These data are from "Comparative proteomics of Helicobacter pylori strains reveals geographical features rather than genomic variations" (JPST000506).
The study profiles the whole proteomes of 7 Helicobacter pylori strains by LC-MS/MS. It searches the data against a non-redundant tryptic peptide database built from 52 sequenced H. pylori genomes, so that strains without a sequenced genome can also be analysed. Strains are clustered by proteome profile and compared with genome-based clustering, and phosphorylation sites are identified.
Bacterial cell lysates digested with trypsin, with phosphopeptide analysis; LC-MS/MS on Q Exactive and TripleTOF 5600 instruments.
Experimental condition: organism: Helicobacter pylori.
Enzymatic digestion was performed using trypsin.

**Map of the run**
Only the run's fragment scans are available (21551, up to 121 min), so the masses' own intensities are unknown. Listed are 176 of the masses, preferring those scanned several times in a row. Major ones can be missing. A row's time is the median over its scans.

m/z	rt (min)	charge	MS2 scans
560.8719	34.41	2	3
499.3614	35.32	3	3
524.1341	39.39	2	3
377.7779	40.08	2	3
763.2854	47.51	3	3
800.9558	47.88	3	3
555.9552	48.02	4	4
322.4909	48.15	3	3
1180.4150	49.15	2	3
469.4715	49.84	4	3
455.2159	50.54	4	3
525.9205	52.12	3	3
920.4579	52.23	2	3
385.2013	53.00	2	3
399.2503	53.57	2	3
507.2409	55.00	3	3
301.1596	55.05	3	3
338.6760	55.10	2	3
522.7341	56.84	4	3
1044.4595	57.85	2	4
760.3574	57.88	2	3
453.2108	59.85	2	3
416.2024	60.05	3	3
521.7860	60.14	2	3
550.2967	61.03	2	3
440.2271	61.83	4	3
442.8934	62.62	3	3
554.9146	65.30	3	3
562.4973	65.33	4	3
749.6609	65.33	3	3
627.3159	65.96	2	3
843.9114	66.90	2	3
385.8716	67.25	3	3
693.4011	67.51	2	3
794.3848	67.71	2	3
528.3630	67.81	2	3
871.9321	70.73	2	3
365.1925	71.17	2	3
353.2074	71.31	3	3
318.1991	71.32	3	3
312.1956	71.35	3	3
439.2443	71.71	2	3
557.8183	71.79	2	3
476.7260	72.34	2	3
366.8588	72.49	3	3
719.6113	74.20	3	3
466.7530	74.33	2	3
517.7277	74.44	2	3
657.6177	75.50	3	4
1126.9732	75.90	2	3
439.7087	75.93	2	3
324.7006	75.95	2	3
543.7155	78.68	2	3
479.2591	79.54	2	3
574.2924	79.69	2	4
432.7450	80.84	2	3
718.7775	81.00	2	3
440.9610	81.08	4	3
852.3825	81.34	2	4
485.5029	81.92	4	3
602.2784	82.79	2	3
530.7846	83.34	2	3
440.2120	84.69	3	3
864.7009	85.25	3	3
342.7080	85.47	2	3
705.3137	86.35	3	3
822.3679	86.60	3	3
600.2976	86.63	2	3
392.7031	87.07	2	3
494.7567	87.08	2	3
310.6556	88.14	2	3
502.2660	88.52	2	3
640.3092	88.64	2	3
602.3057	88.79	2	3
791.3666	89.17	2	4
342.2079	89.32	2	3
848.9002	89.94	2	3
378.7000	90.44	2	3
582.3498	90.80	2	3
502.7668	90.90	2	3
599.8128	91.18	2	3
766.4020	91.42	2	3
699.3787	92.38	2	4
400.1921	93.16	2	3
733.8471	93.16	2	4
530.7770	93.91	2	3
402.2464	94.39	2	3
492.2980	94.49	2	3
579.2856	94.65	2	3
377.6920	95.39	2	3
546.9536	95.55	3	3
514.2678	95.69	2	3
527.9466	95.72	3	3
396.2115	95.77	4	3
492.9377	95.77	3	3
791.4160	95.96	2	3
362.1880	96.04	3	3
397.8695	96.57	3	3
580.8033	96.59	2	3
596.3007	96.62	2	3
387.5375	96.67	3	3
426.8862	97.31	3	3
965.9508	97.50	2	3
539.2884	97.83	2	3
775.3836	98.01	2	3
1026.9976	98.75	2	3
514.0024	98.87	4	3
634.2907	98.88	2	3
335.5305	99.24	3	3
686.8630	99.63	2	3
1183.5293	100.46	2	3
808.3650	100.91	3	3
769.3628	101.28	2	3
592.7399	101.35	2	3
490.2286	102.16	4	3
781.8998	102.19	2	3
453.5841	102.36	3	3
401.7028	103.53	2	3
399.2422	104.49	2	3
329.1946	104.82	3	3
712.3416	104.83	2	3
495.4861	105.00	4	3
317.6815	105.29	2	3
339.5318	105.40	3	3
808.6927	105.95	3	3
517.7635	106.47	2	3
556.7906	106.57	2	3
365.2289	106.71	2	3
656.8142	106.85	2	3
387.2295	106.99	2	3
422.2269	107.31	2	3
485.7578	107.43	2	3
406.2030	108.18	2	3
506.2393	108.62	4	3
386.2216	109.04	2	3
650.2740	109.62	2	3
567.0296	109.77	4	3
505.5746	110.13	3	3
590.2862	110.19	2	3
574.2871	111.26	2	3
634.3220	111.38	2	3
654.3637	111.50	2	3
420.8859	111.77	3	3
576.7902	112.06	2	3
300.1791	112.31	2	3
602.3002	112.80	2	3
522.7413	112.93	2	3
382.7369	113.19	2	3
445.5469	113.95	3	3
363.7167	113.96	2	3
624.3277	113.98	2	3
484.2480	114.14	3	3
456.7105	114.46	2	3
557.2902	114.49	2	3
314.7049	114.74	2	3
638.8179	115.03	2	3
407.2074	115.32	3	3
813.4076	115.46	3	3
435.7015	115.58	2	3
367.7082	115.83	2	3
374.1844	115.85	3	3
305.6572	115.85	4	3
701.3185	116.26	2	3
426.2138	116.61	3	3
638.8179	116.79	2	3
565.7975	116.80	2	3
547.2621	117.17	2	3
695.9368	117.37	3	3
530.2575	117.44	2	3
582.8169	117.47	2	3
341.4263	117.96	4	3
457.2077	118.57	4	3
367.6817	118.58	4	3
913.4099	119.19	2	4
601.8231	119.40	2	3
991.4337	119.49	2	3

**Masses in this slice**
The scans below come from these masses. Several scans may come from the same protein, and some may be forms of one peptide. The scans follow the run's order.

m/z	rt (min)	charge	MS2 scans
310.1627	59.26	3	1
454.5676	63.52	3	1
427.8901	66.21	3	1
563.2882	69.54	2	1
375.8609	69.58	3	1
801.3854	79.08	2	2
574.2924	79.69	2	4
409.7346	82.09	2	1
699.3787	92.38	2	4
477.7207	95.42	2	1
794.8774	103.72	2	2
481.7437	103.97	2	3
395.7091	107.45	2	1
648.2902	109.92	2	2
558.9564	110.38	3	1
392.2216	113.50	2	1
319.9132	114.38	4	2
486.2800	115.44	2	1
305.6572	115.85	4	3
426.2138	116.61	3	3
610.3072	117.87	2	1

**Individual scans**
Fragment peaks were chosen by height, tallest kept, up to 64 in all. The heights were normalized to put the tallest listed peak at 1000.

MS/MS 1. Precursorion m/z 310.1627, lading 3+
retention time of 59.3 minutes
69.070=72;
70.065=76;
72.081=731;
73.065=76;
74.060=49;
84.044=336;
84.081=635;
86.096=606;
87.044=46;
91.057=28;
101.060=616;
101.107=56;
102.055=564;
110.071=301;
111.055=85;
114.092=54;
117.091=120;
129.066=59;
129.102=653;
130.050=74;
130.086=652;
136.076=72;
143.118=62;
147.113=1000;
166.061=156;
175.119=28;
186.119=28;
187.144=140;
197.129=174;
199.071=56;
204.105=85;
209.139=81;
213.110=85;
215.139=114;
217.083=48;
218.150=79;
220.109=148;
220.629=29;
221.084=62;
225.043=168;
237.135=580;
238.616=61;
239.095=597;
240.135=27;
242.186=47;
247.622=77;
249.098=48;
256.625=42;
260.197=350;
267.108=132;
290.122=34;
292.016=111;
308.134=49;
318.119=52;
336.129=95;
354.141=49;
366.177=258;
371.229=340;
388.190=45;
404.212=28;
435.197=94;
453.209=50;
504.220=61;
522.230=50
Interpretation: VHESSEIK
Probability: 0.95
Protein: Sec-independent protein translocase protein TatA (tatA, O25088)
Peak assignments:
147.113	y1+
74.060	y1++
260.197	y2+
237.135	b2+
366.177	b3+
453.209	b4+
129.102	y1-H2O+
130.086	y1-NH3+
242.186	y2-H2O+
371.229	y3-H2O+
186.119	y3-H2O++
435.197	b4-H2O+
522.230	b5-H2O+
209.139	a2+
199.071	internal-ES-H2O
217.083	internal-ES
249.098	internal-HE-H2O
267.108	internal-HE
336.129	internal-HES-H2O
354.141	internal-HES
72.081	imm. V
84.044	imm. E-H2O
84.081	imm. K-NH3
86.096	imm. L/I
101.107	imm. K
102.055	imm. E
110.071	imm. H

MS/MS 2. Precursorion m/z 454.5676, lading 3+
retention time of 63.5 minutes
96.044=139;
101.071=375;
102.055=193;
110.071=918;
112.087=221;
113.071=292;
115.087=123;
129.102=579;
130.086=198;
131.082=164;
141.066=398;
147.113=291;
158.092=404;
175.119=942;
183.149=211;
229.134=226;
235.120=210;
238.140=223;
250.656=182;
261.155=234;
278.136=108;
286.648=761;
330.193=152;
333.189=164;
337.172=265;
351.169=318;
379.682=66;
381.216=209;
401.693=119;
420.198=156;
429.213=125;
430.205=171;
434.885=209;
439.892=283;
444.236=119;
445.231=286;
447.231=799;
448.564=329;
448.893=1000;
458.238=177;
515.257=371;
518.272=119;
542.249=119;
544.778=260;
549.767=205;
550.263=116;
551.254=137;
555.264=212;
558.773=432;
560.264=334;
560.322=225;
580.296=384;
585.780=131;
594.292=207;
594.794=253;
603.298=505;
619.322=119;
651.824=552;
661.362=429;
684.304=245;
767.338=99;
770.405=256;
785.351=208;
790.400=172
Interpretation: RGSRDETINSAR
Probability: 0.99
Protein: 36 kDa antigen (HP_1488, P94851) (or a close relative)
Peak assignments:
175.119	y1+
333.189	y3+
447.231	y4+
661.362	y6+
790.400	y7+
603.298	y11++
229.134	b4++
286.648	b5++
351.169	b6++
401.693	b7++
458.238	b8++
515.257	b9++
558.773	b10++
594.292	b11++
158.092	y1-NH3+
430.205	y4-NH3+
555.264	b5-NH3+
278.136	b5-NH3++
684.304	b6-NH3+
785.351	b7-NH3+
549.767	b10-H2O++
550.263	b10-NH3++
585.780	b11-NH3++
448.564	precursor-H2O+++
448.893	precursor-NH3+++
102.055	imm. E
112.087	imm. R-NH3
594.794	b11++ iso1

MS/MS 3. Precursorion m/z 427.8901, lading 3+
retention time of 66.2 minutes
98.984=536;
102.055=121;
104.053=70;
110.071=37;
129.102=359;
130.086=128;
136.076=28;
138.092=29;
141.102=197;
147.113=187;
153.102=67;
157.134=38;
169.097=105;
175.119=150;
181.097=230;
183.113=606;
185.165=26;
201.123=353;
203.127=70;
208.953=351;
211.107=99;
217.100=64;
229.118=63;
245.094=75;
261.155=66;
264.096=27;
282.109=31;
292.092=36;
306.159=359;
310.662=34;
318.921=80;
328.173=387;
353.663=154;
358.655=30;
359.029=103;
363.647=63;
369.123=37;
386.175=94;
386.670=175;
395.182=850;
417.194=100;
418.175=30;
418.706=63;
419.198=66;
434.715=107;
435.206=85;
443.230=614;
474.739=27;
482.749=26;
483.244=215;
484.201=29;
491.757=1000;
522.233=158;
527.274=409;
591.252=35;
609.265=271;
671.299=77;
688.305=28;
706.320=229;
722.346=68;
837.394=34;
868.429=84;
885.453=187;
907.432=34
Interpretation: EVAPPRQENNK
Probability: 0.99
Protein: Energy transducer TonB (EGW01_04095, A0A3N5DF83)
Peak assignments:
147.113	y1+
261.155	y2+
885.453	y7+
443.230	y7++
491.757	y8++
328.173	y8+++
527.274	y9++
229.118	b2+
129.102	y1-H2O+
130.086	y1-NH3+
868.429	y7-NH3+
434.715	y7-NH3++
482.749	y8-H2O++
483.244	y8-NH3++
211.107	b2-H2O+
102.055	a1+
201.123	a2+

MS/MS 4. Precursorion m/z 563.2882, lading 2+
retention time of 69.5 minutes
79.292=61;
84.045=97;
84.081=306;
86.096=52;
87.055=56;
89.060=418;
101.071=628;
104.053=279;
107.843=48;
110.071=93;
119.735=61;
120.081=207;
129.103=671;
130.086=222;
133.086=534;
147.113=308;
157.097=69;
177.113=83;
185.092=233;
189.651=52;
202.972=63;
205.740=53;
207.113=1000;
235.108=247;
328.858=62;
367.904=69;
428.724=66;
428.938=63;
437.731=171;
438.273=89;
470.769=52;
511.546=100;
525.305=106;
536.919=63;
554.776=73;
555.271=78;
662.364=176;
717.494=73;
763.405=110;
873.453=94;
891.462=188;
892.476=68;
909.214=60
Interpretation: SFQTHSYKK
Probability: 0.99
Protein: Polyphosphate kinase (ppk, O25654)
Peak assignments:
147.113	y1+
438.273	y3+
525.305	y4+
662.364	y5+
763.405	y6+
891.462	y7+
235.108	b2+
129.103	y1-H2O+
130.086	y1-NH3+
873.453	y7-H2O+
437.731	y7-NH3++
207.113	a2+
554.776	precursor-NH3++
84.045	imm. Q-NH3
84.081	imm. K-NH3
101.071	imm. Q
110.071	imm. H
120.081	imm. F

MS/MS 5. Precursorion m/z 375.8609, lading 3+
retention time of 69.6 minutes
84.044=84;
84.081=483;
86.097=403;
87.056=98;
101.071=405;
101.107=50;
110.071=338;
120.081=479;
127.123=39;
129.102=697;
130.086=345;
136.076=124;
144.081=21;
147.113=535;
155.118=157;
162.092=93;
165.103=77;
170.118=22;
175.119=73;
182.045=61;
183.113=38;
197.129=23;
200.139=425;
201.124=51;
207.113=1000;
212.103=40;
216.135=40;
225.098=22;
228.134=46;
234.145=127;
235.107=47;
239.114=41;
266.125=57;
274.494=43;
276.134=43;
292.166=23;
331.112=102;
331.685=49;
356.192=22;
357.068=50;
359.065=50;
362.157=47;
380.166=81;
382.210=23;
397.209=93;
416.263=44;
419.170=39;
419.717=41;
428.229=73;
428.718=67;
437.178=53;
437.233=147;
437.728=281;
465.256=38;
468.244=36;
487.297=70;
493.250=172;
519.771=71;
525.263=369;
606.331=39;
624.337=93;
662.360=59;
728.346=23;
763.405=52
Same neutral mass as scan 4, in a different charge state and at about the same time. Recurring here: scan 4's b2+, y1+, y5+ and y6+.
Interpretation: SFQTHSYKK
Probability: 0.95
Protein: Polyphosphate kinase (ppk, O25654)
Peak assignments:
147.113	y1+
662.360	y5+
331.685	y5++
763.405	y6+
382.210	y6++
519.771	y8++
235.107	b2+
129.102	y1-H2O+
130.086	y1-NH3+
437.233	y7-H2O++
437.728	y7-NH3++
207.113	a2+
84.044	imm. Q-NH3
84.081	imm. K-NH3
101.071	imm. Q
101.107	imm. K
110.071	imm. H
120.081	imm. F
136.076	imm. Y

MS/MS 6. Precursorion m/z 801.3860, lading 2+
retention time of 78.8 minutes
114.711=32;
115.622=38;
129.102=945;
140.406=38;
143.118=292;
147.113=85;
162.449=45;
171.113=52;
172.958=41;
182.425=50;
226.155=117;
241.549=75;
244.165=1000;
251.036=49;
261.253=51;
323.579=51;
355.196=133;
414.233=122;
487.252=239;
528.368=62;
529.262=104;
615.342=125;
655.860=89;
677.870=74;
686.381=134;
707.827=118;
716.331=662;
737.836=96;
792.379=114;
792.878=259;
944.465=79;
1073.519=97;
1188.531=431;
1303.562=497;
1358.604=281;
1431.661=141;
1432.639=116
Interpretation: AVKDDEEEAKNEPK
Probability: 0.99
Protein: Sec-independent protein translocase protein TatA (tatA, O25088)
Peak assignments:
147.113	y1+
244.165	y2+
487.252	y4+
615.342	y5+
686.381	y6+
944.465	y8+
1073.519	y9+
1188.531	y10+
1303.562	y11+
1431.661	y12+
716.331	y12++
171.113	b2+
414.233	b4+
529.262	b5+
1358.604	b12+
129.102	y1-H2O+
226.155	y2-H2O+
355.196	y3-H2O+
707.827	y12-NH3++
143.118	a2+
792.379	precursor-H2O++
792.878	precursor-NH3++

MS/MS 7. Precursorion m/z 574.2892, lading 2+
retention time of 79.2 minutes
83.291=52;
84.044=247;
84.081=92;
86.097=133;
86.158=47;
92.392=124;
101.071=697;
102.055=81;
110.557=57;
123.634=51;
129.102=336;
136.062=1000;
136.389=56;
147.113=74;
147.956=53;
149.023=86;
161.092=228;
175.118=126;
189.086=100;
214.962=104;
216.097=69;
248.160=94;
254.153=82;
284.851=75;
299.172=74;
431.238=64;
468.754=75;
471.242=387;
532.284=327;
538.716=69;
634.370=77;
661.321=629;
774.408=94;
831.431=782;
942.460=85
Interpretation: TSQGLETQQR
Probability: 0.99
Protein: Complement C3 (C3, Q2UVX4, Bos taurus), a common contaminant
Peak assignments:
175.118	y1+
431.238	y3+
532.284	y4+
661.321	y5+
774.408	y6+
831.431	y7+
189.086	b2+
942.460	y8-NH3+
471.242	y8-H2O++
161.092	a2+
216.097	internal-SQ
299.172	internal-QGL
84.044	imm. E-H2O
86.097	imm. L/I
101.071	imm. Q
102.055	imm. E

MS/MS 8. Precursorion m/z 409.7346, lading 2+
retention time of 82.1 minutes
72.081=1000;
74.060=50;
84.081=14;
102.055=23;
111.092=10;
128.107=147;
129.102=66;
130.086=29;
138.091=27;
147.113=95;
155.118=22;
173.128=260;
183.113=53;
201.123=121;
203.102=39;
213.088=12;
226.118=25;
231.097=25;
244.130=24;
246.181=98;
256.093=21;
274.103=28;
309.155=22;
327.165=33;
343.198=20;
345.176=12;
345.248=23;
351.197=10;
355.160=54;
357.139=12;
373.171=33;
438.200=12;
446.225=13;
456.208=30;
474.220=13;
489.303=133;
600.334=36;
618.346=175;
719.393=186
Interpretation: VTEGSVVK
Probability: 0.99
Protein: Efflux transporter periplasmic adaptor subunit (C2R92_08160, A0A2T6SKH9)
Peak assignments:
147.113	y1+
246.181	y2+
345.248	y3+
489.303	y5+
618.346	y6+
719.393	y7+
201.123	b2+
474.220	b5+
129.102	y1-H2O+
130.086	y1-NH3+
600.334	y6-H2O+
351.197	y7-H2O++
183.113	b2-H2O+
456.208	b5-H2O+
173.128	a2+
446.225	a5+
203.102	internal-TE-CO
213.088	internal-TE-H2O
226.118	internal-GSV-H2O
231.097	internal-TE
244.130	internal-GSV
256.093	internal-EGS-H2O
274.103	internal-EGS
343.198	internal-GSVV
373.171	internal-EGSV
72.081	imm. V
74.060	imm. T
84.081	imm. K-NH3
102.055	imm. E

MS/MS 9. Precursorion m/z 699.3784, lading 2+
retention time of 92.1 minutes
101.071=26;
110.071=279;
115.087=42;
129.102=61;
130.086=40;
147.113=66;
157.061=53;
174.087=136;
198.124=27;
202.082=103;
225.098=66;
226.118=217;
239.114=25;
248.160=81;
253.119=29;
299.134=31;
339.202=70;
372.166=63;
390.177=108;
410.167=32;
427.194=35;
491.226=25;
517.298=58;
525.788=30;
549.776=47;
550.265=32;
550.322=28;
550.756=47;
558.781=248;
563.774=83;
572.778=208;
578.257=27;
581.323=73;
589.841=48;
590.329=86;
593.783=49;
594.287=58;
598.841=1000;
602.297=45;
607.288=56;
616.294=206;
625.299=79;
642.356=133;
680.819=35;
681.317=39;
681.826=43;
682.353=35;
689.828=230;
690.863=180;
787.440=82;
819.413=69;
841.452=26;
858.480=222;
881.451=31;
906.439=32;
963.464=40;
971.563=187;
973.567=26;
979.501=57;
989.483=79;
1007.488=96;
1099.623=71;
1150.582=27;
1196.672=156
Interpretation: NSPQLANRPTATK
Probability: 0.99
Protein: a variant or close relative of Adhesin (alpB, A0PAR3)
Peak assignments:
147.113	y1+
248.160	y2+
517.298	y5+
787.440	y7+
858.480	y8+
971.563	y9+
1099.623	y10+
1196.672	y11+
598.841	y11++
642.356	y12++
202.082	b2+
299.134	b3+
427.194	b4+
881.451	b8+
129.102	y1-H2O+
130.086	y1-NH3+
841.452	y8-NH3+
589.841	y11-H2O++
590.329	y11-NH3++
410.167	b4-NH3+
594.287	b6-NH3+
174.087	a2+
690.863	precursor-NH3++
198.124	internal-PQ-CO
226.118	internal-PQ
339.202	internal-PQL
101.071	imm. Q

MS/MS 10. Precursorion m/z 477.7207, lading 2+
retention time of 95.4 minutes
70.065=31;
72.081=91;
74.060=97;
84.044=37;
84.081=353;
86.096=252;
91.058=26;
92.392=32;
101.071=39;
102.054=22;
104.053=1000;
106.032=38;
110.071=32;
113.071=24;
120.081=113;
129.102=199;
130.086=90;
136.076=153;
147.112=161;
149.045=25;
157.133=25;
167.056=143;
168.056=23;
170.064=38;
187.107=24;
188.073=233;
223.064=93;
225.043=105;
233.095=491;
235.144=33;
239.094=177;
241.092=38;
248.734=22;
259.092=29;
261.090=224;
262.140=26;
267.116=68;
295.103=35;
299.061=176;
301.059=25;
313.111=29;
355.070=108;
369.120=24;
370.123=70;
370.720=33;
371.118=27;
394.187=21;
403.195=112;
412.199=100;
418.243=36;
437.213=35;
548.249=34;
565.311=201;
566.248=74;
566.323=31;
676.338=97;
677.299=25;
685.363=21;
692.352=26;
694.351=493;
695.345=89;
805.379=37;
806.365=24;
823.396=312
Interpretation: MEEFRDK
Probability: 0.98
Protein: UDP-N-acetylmuramoylalanine--D-glutamate ligase (murD, O25236)
Peak assignments:
147.112	y1+
262.140	y2+
418.243	y3+
565.311	y4+
694.351	y5+
823.396	y6+
412.199	y6++
261.090	b2+
129.102	y1-H2O+
130.086	y1-NH3+
676.338	y5-H2O+
805.379	y6-H2O+
806.365	y6-NH3+
403.195	y6-H2O++
233.095	a2+
259.092	internal-EE
548.249	internal-EFRD
84.044	imm. E-H2O
84.081	imm. K-NH3
102.054	imm. E
104.053	imm. M
120.081	imm. F

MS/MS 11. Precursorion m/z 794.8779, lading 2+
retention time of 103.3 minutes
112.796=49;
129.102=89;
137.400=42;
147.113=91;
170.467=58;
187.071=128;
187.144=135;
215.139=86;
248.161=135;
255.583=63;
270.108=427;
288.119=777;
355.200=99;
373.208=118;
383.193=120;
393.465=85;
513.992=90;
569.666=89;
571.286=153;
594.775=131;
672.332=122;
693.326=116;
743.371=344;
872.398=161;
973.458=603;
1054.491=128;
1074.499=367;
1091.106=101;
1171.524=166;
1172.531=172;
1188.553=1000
Interpretation: ADTINTTEATH[+57.0215]ETK
Probability: 0.55
Not ruled out: ADTINTTEATHE[+57.0215]TK, 0.20
Too few site-determining ions to place the modification firmly.
Protein: CagZeta protein (cagZeta, E0WJ53), if the peptide is right
Peak assignments, taking the likeliest candidate:
147.113	y1+
248.161	y2+
571.286	y4+
672.332	y5+
743.371	y6+
872.398	y7+
973.458	y8+
1074.499	y9+
1188.553	y10+
594.775	y10++
187.071	b2+
288.119	b3+
129.102	y1-H2O+
1171.524	y10-NH3+
693.326	y12-NH3++
270.108	b3-H2O+
383.193	b4-H2O+
187.144	internal-TI-CO
215.139	internal-TI
1172.531	y10-NH3+ iso1

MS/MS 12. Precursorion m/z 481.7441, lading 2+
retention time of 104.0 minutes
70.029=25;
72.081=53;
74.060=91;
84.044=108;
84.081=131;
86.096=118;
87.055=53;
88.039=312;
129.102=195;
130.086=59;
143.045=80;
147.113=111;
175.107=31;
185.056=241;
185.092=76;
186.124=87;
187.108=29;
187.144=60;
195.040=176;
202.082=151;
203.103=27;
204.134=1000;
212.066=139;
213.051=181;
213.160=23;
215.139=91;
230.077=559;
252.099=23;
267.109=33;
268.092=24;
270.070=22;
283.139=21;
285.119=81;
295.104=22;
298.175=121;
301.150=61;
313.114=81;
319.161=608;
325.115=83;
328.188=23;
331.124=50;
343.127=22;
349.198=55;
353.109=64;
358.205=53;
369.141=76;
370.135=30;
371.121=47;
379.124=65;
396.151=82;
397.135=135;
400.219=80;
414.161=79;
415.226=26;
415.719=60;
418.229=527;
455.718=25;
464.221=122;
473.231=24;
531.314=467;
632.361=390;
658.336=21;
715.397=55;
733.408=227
Interpretation: DNTTIVDGK
Probability: 0.99
Protein: Chaperonin GroEL (groEL, P42383)
Peak assignments:
147.113	y1+
204.134	y2+
319.161	y3+
418.229	y4+
531.314	y5+
632.361	y6+
733.408	y7+
230.077	b2+
331.124	b3+
129.102	y1-H2O+
130.086	y1-NH3+
186.124	y2-H2O+
187.108	y2-NH3+
301.150	y3-H2O+
400.219	y4-H2O+
715.397	y7-H2O+
358.205	y7-H2O++
415.226	y8-H2O++
415.719	y8-NH3++
212.066	b2-H2O+
213.051	b2-NH3+
313.114	b3-H2O+
414.161	b4-H2O+
88.039	a1+
202.082	a2+
473.231	precursor-NH3++
175.107	internal-TT-CO
185.092	internal-TT-H2O
187.144	internal-TI-CO
203.103	internal-TT
213.160	internal-IV
215.139	internal-TI
328.188	internal-IVD
72.081	imm. V
74.060	imm. T
84.081	imm. K-NH3
86.096	imm. L/I
87.055	imm. N

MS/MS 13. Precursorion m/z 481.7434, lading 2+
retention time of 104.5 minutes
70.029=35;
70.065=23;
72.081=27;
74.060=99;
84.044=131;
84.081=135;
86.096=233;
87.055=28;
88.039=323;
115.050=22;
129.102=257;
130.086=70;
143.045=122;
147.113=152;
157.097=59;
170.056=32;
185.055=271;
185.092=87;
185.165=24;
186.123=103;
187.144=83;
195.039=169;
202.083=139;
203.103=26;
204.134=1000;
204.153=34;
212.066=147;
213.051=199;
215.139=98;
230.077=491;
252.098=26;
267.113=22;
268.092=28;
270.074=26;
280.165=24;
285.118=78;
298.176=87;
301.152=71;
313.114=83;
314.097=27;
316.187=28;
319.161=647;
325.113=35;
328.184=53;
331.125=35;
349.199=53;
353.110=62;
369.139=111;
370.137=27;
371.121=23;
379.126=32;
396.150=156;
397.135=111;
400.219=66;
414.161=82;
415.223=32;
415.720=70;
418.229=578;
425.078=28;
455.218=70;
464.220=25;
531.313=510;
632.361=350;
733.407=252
The same precursor as scan 12. Shared peaks include that scan's b3+, y1+, y2+, y3+, y4+, y5+, y6+ and y7+.
Interpretation: DNTTIVDGK
Probability: 0.99
Protein: Chaperonin GroEL (groEL, P42383)
Peak assignments:
147.113	y1+
204.134	y2+
319.161	y3+
418.229	y4+
531.313	y5+
632.361	y6+
733.407	y7+
230.077	b2+
331.125	b3+
129.102	y1-H2O+
130.086	y1-NH3+
186.123	y2-H2O+
301.152	y3-H2O+
400.219	y4-H2O+
415.223	y8-H2O++
415.720	y8-NH3++
212.066	b2-H2O+
213.051	b2-NH3+
313.114	b3-H2O+
314.097	b3-NH3+
414.161	b4-H2O+
88.039	a1+
202.083	a2+
185.092	internal-TT-H2O
187.144	internal-TI-CO
203.103	internal-TT
215.139	internal-TI
298.176	internal-TTI-H2O
316.187	internal-TTI
328.184	internal-IVD
72.081	imm. V
74.060	imm. T
84.081	imm. K-NH3
86.096	imm. L/I
87.055	imm. N

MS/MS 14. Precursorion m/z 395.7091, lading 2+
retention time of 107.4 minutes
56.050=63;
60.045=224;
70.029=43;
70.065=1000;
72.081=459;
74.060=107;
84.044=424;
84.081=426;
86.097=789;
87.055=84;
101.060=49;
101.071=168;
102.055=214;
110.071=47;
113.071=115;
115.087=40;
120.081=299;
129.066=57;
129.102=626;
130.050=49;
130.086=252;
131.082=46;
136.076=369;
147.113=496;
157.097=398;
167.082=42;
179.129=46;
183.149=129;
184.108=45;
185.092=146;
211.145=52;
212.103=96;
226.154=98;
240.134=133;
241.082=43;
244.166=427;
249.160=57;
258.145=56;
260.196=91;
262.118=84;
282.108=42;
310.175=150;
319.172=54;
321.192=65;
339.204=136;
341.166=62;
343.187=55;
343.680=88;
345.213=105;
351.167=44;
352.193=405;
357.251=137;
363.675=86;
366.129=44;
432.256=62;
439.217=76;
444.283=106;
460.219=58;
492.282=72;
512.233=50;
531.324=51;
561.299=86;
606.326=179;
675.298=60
Interpretation: SPNFTPK
Probability: 0.99
Protein: Polyphosphate kinase (ppk, O25654)
Peak assignments:
147.113	y1+
244.166	y2+
345.213	y3+
492.282	y4+
606.326	y5+
352.193	y6++
185.092	b2+
129.102	y1-H2O+
130.086	y1-NH3+
226.154	y2-H2O+
343.187	y6-H2O++
343.680	y6-NH3++
167.082	b2-H2O+
282.108	b3-NH3+
60.045	a1+
157.097	a2+
460.219	internal-PNFT
70.065	imm. P
74.060	imm. T
84.081	imm. K-NH3
87.055	imm. N
120.081	imm. F

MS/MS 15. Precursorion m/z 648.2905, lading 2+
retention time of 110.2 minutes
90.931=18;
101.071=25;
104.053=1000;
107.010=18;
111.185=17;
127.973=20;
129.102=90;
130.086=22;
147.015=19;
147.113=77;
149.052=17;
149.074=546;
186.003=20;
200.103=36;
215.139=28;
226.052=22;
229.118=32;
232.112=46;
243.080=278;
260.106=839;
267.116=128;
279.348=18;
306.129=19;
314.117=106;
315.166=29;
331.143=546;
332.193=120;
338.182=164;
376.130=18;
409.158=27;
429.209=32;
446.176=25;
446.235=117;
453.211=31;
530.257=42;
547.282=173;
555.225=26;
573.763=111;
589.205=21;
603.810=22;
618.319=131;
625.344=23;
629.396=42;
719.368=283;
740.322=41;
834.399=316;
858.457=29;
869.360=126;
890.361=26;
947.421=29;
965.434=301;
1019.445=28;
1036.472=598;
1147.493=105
Interpretation: MQAMDTATNNAK
Probability: 0.99
Protein: ATP synthase gamma chain (atpG, Q9ZK80)
Peak assignments:
147.113	y1+
332.193	y3+
446.235	y4+
547.282	y5+
618.319	y6+
719.368	y7+
834.399	y8+
965.434	y9+
1036.472	y10+
260.106	b2+
331.143	b3+
129.102	y1-H2O+
130.086	y1-NH3+
315.166	y3-NH3+
429.209	y4-NH3+
530.257	y5-NH3+
947.421	y9-H2O+
1019.445	y10-NH3+
573.763	y11-H2O++
243.080	b2-NH3+
314.117	b3-NH3+
232.112	a2+
200.103	internal-QA
101.071	imm. Q
104.053	imm. M

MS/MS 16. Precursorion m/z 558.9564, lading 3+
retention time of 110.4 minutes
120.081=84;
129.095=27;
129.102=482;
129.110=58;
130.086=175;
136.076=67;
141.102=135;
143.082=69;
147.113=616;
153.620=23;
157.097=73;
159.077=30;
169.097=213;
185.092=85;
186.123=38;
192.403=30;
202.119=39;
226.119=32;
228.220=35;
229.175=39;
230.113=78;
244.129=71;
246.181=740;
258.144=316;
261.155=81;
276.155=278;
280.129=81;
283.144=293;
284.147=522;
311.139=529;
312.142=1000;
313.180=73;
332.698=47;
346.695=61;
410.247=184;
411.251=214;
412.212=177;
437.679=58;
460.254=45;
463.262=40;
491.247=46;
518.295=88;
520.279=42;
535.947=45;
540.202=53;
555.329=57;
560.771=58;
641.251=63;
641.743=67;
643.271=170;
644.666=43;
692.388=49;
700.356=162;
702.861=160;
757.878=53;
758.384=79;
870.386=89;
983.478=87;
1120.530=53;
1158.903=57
Interpretation: AAQK[+57.0215]VHLNLHDDEK
Probability: 0.70
Protein: Chaperonin GroEL (groEL, P42383), if the peptide is right
Peak assignments:
147.113	y1+
276.155	y2+
643.271	y5+
870.386	y7+
983.478	y8+
1120.530	y9+
560.771	y9++
702.861	y11++
143.082	b2+
555.329	b5+
692.388	b6+
346.695	b6++
460.254	b8++
700.356	b12++
129.102	y1-H2O+
130.086	y1-NH3+
258.144	y2-H2O+
757.878	y12-H2O++
758.384	y12-NH3++

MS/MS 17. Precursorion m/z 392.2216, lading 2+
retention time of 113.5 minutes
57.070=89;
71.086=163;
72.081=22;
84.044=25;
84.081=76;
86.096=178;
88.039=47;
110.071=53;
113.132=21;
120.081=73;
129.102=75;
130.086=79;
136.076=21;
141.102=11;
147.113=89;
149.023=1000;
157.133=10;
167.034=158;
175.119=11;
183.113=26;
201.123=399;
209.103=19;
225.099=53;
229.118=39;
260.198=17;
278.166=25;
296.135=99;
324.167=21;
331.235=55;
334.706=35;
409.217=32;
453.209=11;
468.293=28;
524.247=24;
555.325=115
Interpretation: DLSHALK
Probability: 0.95
Protein: Dihydroneopterin aldolase (C2842_07845, A0AAC8N2R2)
Peak assignments:
147.113	y1+
260.198	y2+
331.235	y3+
468.293	y4+
555.325	y5+
278.166	y5++
334.706	y6++
229.118	b2+
453.209	b4+
524.247	b5+
129.102	y1-H2O+
130.086	y1-NH3+
88.039	a1+
201.123	a2+
296.135	internal-SHA
409.217	internal-LSHA
84.081	imm. K-NH3
86.096	imm. L/I
110.071	imm. H

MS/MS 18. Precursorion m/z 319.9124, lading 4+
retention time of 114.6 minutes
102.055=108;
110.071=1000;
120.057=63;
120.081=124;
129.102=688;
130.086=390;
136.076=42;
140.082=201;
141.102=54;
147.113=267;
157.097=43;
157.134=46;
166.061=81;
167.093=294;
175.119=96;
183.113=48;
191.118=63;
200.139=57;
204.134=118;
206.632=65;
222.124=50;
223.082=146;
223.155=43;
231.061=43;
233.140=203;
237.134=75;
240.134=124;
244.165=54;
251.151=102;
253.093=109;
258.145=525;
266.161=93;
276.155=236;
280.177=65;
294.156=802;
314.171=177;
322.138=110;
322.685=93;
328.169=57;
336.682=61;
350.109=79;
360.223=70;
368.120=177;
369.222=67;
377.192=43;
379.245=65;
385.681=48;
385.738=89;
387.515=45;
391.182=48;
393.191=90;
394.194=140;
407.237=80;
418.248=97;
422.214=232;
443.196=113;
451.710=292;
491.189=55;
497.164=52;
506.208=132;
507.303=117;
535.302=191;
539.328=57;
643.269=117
Interpretation: [+57.0215]-VHLNLHDDEK
Probability: 0.55
Not ruled out: VH[+57.0215]LNLHDDEK, 0.15
Too few site-determining ions to place the modification firmly.
Protein: Chaperonin GroEL (groEL, P42383), if the peptide is right
Peak assignments, taking the likeliest candidate:
147.113	y1+
276.155	y2+
391.182	y3+
506.208	y4+
643.269	y5+
322.138	y5++
157.097	b1+
294.156	b2+
407.237	b3+
130.086	y1-NH3+
258.145	y2-H2O+
129.102	a1+
266.161	a2+
379.245	a3+
223.155	internal-HL-CO
231.061	internal-DD
251.151	internal-HL
253.093	internal-HD
368.120	internal-HDD
497.164	internal-HDDE
102.055	imm. E
110.071	imm. H

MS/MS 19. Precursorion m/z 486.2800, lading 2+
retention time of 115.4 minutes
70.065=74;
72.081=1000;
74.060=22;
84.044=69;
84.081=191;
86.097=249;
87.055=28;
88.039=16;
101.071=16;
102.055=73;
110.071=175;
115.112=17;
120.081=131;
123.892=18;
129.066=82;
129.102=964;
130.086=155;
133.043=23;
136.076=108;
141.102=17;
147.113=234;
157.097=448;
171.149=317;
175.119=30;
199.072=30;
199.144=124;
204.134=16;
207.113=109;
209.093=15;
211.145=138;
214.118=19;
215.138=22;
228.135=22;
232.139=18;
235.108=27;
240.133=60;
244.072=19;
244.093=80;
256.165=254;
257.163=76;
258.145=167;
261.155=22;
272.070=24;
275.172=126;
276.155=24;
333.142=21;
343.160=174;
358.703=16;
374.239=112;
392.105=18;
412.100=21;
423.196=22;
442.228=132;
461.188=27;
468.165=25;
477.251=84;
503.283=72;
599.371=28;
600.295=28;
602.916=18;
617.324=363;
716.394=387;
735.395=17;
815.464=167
Interpretation: GVVVNEVQK
Probability: 0.99
Protein: a variant or close relative of Chaperonin GroEL (groEL, P42383)
Peak assignments:
147.113	y1+
275.172	y2+
374.239	y3+
503.283	y4+
617.324	y5+
716.394	y6+
358.703	y6++
815.464	y7+
157.097	b2+
256.165	b3+
130.086	y1-NH3+
257.163	y2-H2O+
258.145	y2-NH3+
600.295	y5-NH3+
129.102	a2+
171.149	internal-VV-CO
199.144	internal-VV
214.118	internal-VN
228.135	internal-VQ
244.093	internal-NE
343.160	internal-VNE
442.228	internal-VVNE
72.081	imm. V
84.044	imm. E-H2O
84.081	imm. K-NH3
87.055	imm. N
101.071	imm. Q
102.055	imm. E

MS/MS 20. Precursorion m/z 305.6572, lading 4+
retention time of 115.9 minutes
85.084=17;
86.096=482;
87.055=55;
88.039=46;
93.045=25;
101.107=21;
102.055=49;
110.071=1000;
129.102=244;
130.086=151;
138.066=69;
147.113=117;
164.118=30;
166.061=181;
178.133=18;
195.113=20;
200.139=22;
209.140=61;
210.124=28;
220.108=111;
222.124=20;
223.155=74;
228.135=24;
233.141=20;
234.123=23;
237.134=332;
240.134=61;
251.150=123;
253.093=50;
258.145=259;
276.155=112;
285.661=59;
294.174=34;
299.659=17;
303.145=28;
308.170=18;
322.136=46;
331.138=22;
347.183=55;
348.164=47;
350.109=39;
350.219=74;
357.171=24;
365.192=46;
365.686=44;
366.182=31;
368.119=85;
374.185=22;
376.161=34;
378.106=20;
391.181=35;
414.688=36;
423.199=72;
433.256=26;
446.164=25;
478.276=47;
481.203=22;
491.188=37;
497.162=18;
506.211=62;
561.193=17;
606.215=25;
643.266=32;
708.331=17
Interpretation: VHLNLHDDEK
Probability: 0.99
Protein: Chaperonin GroEL (groEL, P42383)
Peak assignments:
147.113	y1+
276.155	y2+
391.181	y3+
506.211	y4+
643.266	y5+
322.136	y5++
374.185	y9+++
237.134	b2+
350.219	b3+
129.102	y1-H2O+
130.086	y1-NH3+
258.145	y2-H2O+
209.140	a2+
200.139	internal-LN-CO
223.155	internal-HL-CO
228.135	internal-LN
251.150	internal-HL
253.093	internal-HD
365.192	internal-HLN
368.119	internal-HDD
478.276	internal-HLNL
481.203	internal-LHDD
497.162	internal-HDDE
86.096	imm. L/I
87.055	imm. N
88.039	imm. D
101.107	imm. K
102.055	imm. E
110.071	imm. H

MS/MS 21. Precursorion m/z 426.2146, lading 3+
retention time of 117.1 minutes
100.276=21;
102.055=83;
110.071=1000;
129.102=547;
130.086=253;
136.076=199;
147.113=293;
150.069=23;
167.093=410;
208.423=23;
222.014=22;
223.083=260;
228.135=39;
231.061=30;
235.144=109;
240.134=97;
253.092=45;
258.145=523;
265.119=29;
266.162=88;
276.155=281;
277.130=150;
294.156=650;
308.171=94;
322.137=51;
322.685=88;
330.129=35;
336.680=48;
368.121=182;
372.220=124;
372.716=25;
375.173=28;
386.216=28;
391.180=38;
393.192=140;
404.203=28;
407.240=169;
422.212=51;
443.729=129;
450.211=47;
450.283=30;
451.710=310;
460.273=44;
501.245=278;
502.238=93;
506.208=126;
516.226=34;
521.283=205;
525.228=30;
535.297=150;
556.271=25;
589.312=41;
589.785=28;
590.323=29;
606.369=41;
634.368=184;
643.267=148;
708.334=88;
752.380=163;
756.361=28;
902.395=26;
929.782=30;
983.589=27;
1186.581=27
Interpretation: [+57.0215]-VHLNLHDDEK
Probability: 0.45
Not ruled out: VH[+57.0215]LNLHDDEK, 0.30
Too few site-determining ions to place the modification firmly.
Protein: Chaperonin GroEL (groEL, P42383), if the peptide is right
Peak assignments, taking the likeliest candidate:
147.113	y1+
276.155	y2+
391.180	y3+
506.208	y4+
643.267	y5+
322.137	y5++
294.156	b2+
407.240	b3+
521.283	b4+
634.368	b5+
386.216	b6++
443.729	b7++
501.245	b8++
130.086	y1-NH3+
258.145	y2-H2O+
129.102	a1+
266.162	a2+
606.369	a5+
228.135	internal-LN
231.061	internal-DD
253.092	internal-HD
368.121	internal-HDD
102.055	imm. E
110.071	imm. H

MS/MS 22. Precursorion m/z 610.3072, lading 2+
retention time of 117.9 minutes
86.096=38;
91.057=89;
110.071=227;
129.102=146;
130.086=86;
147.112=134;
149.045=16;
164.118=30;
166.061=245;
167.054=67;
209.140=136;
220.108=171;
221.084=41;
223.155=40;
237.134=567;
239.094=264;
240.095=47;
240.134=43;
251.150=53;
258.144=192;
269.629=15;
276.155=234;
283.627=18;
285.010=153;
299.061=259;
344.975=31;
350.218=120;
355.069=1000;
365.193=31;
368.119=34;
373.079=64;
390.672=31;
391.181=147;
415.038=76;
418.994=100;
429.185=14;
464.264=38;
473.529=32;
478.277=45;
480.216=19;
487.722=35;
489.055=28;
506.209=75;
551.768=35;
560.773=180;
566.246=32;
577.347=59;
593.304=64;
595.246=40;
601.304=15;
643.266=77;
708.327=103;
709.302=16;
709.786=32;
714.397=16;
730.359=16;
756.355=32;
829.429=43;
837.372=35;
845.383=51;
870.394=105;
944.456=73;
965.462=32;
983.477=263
The same neutral mass as scan 20, at another charge, but 2 min later. The peaks in common include that scan's b2+, b3+, y1+, y2+, y3+, y4+ and y5+.
Interpretation: VHLNLHDDEK
Probability: 0.99
Protein: Chaperonin GroEL (groEL, P42383)
Peak assignments:
147.112	y1+
276.155	y2+
391.181	y3+
506.209	y4+
643.266	y5+
756.355	y6+
870.394	y7+
983.477	y8+
560.773	y9++
237.134	b2+
350.218	b3+
464.264	b4+
577.347	b5+
714.397	b6+
829.429	b7+
944.456	b8+
129.102	y1-H2O+
130.086	y1-NH3+
258.144	y2-H2O+
965.462	y8-H2O+
551.768	y9-H2O++
209.140	a2+
601.304	precursor-H2O++
223.155	internal-HL-CO
251.150	internal-HL
365.193	internal-HLN
368.119	internal-HDD
478.277	internal-HLNL
480.216	internal-NLHD
86.096	imm. L/I
110.071	imm. H

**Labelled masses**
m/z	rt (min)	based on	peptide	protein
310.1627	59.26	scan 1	VHESSEIK	tatA
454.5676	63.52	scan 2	RGSRDETINSAR	HP_1488 (or a close relative)
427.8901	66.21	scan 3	EVAPPRQENNK	Energy transducer TonB (A0A3N5DF83)
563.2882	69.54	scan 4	SFQTHSYKK	ppk
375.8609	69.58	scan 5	SFQTHSYKK	ppk
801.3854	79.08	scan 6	AVKDDEEEAKNEPK	tatA
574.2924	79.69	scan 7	TSQGLETQQR	C3 of Bos taurus, a contaminant
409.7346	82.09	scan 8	VTEGSVVK	Efflux transporter periplasmic adaptor subunit (A0A2T6SKH9)
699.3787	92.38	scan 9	NSPQLANRPTATK	a variant or close relative of alpB
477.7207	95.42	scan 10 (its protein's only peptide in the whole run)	MEEFRDK	murD (rests on one peptide)
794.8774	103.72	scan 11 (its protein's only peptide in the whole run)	ADTINTTEATH[+57.0215]ETK (uncertain)	cagZeta, if the peptide is right (rests on one peptide)
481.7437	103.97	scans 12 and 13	DNTTIVDGK	groEL
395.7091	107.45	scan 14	SPNFTPK	ppk
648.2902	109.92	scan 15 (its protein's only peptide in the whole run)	MQAMDTATNNAK	atpG (rests on one peptide)
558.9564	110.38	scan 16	AAQK[+57.0215]VHLNLHDDEK (uncertain)	groEL, if the peptide is right
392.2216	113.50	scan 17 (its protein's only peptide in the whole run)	DLSHALK	Dihydroneopterin aldolase (A0AAC8N2R2) (rests on one peptide)
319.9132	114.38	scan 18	[+57.0215]-VHLNLHDDEK (uncertain)	groEL, if the peptide is right
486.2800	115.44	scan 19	GVVVNEVQK	a variant or close relative of groEL
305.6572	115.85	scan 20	VHLNLHDDEK	groEL
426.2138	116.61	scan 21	[+57.0215]-VHLNLHDDEK (only a guess)	groEL, if the peptide is right
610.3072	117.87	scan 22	VHLNLHDDEK	groEL

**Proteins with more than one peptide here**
- Scans 1 and 6: 2 peptides of Sec-independent protein translocase protein TatA (tatA, O25088). These scans cover residues 43-56 and 67-74 of its 79 residues.
- Scans 4, 5 and 14: 2 peptides of Polyphosphate kinase (ppk, O25654). These scans cover residues 271-279 and 313-319 of its 675 residues.
- Scans 12, 13, 19, 20 and 22: 3 peptides of Chaperonin GroEL (groEL, P42383) or of its close relatives. Scans 16, 18 and 21 may belong here too.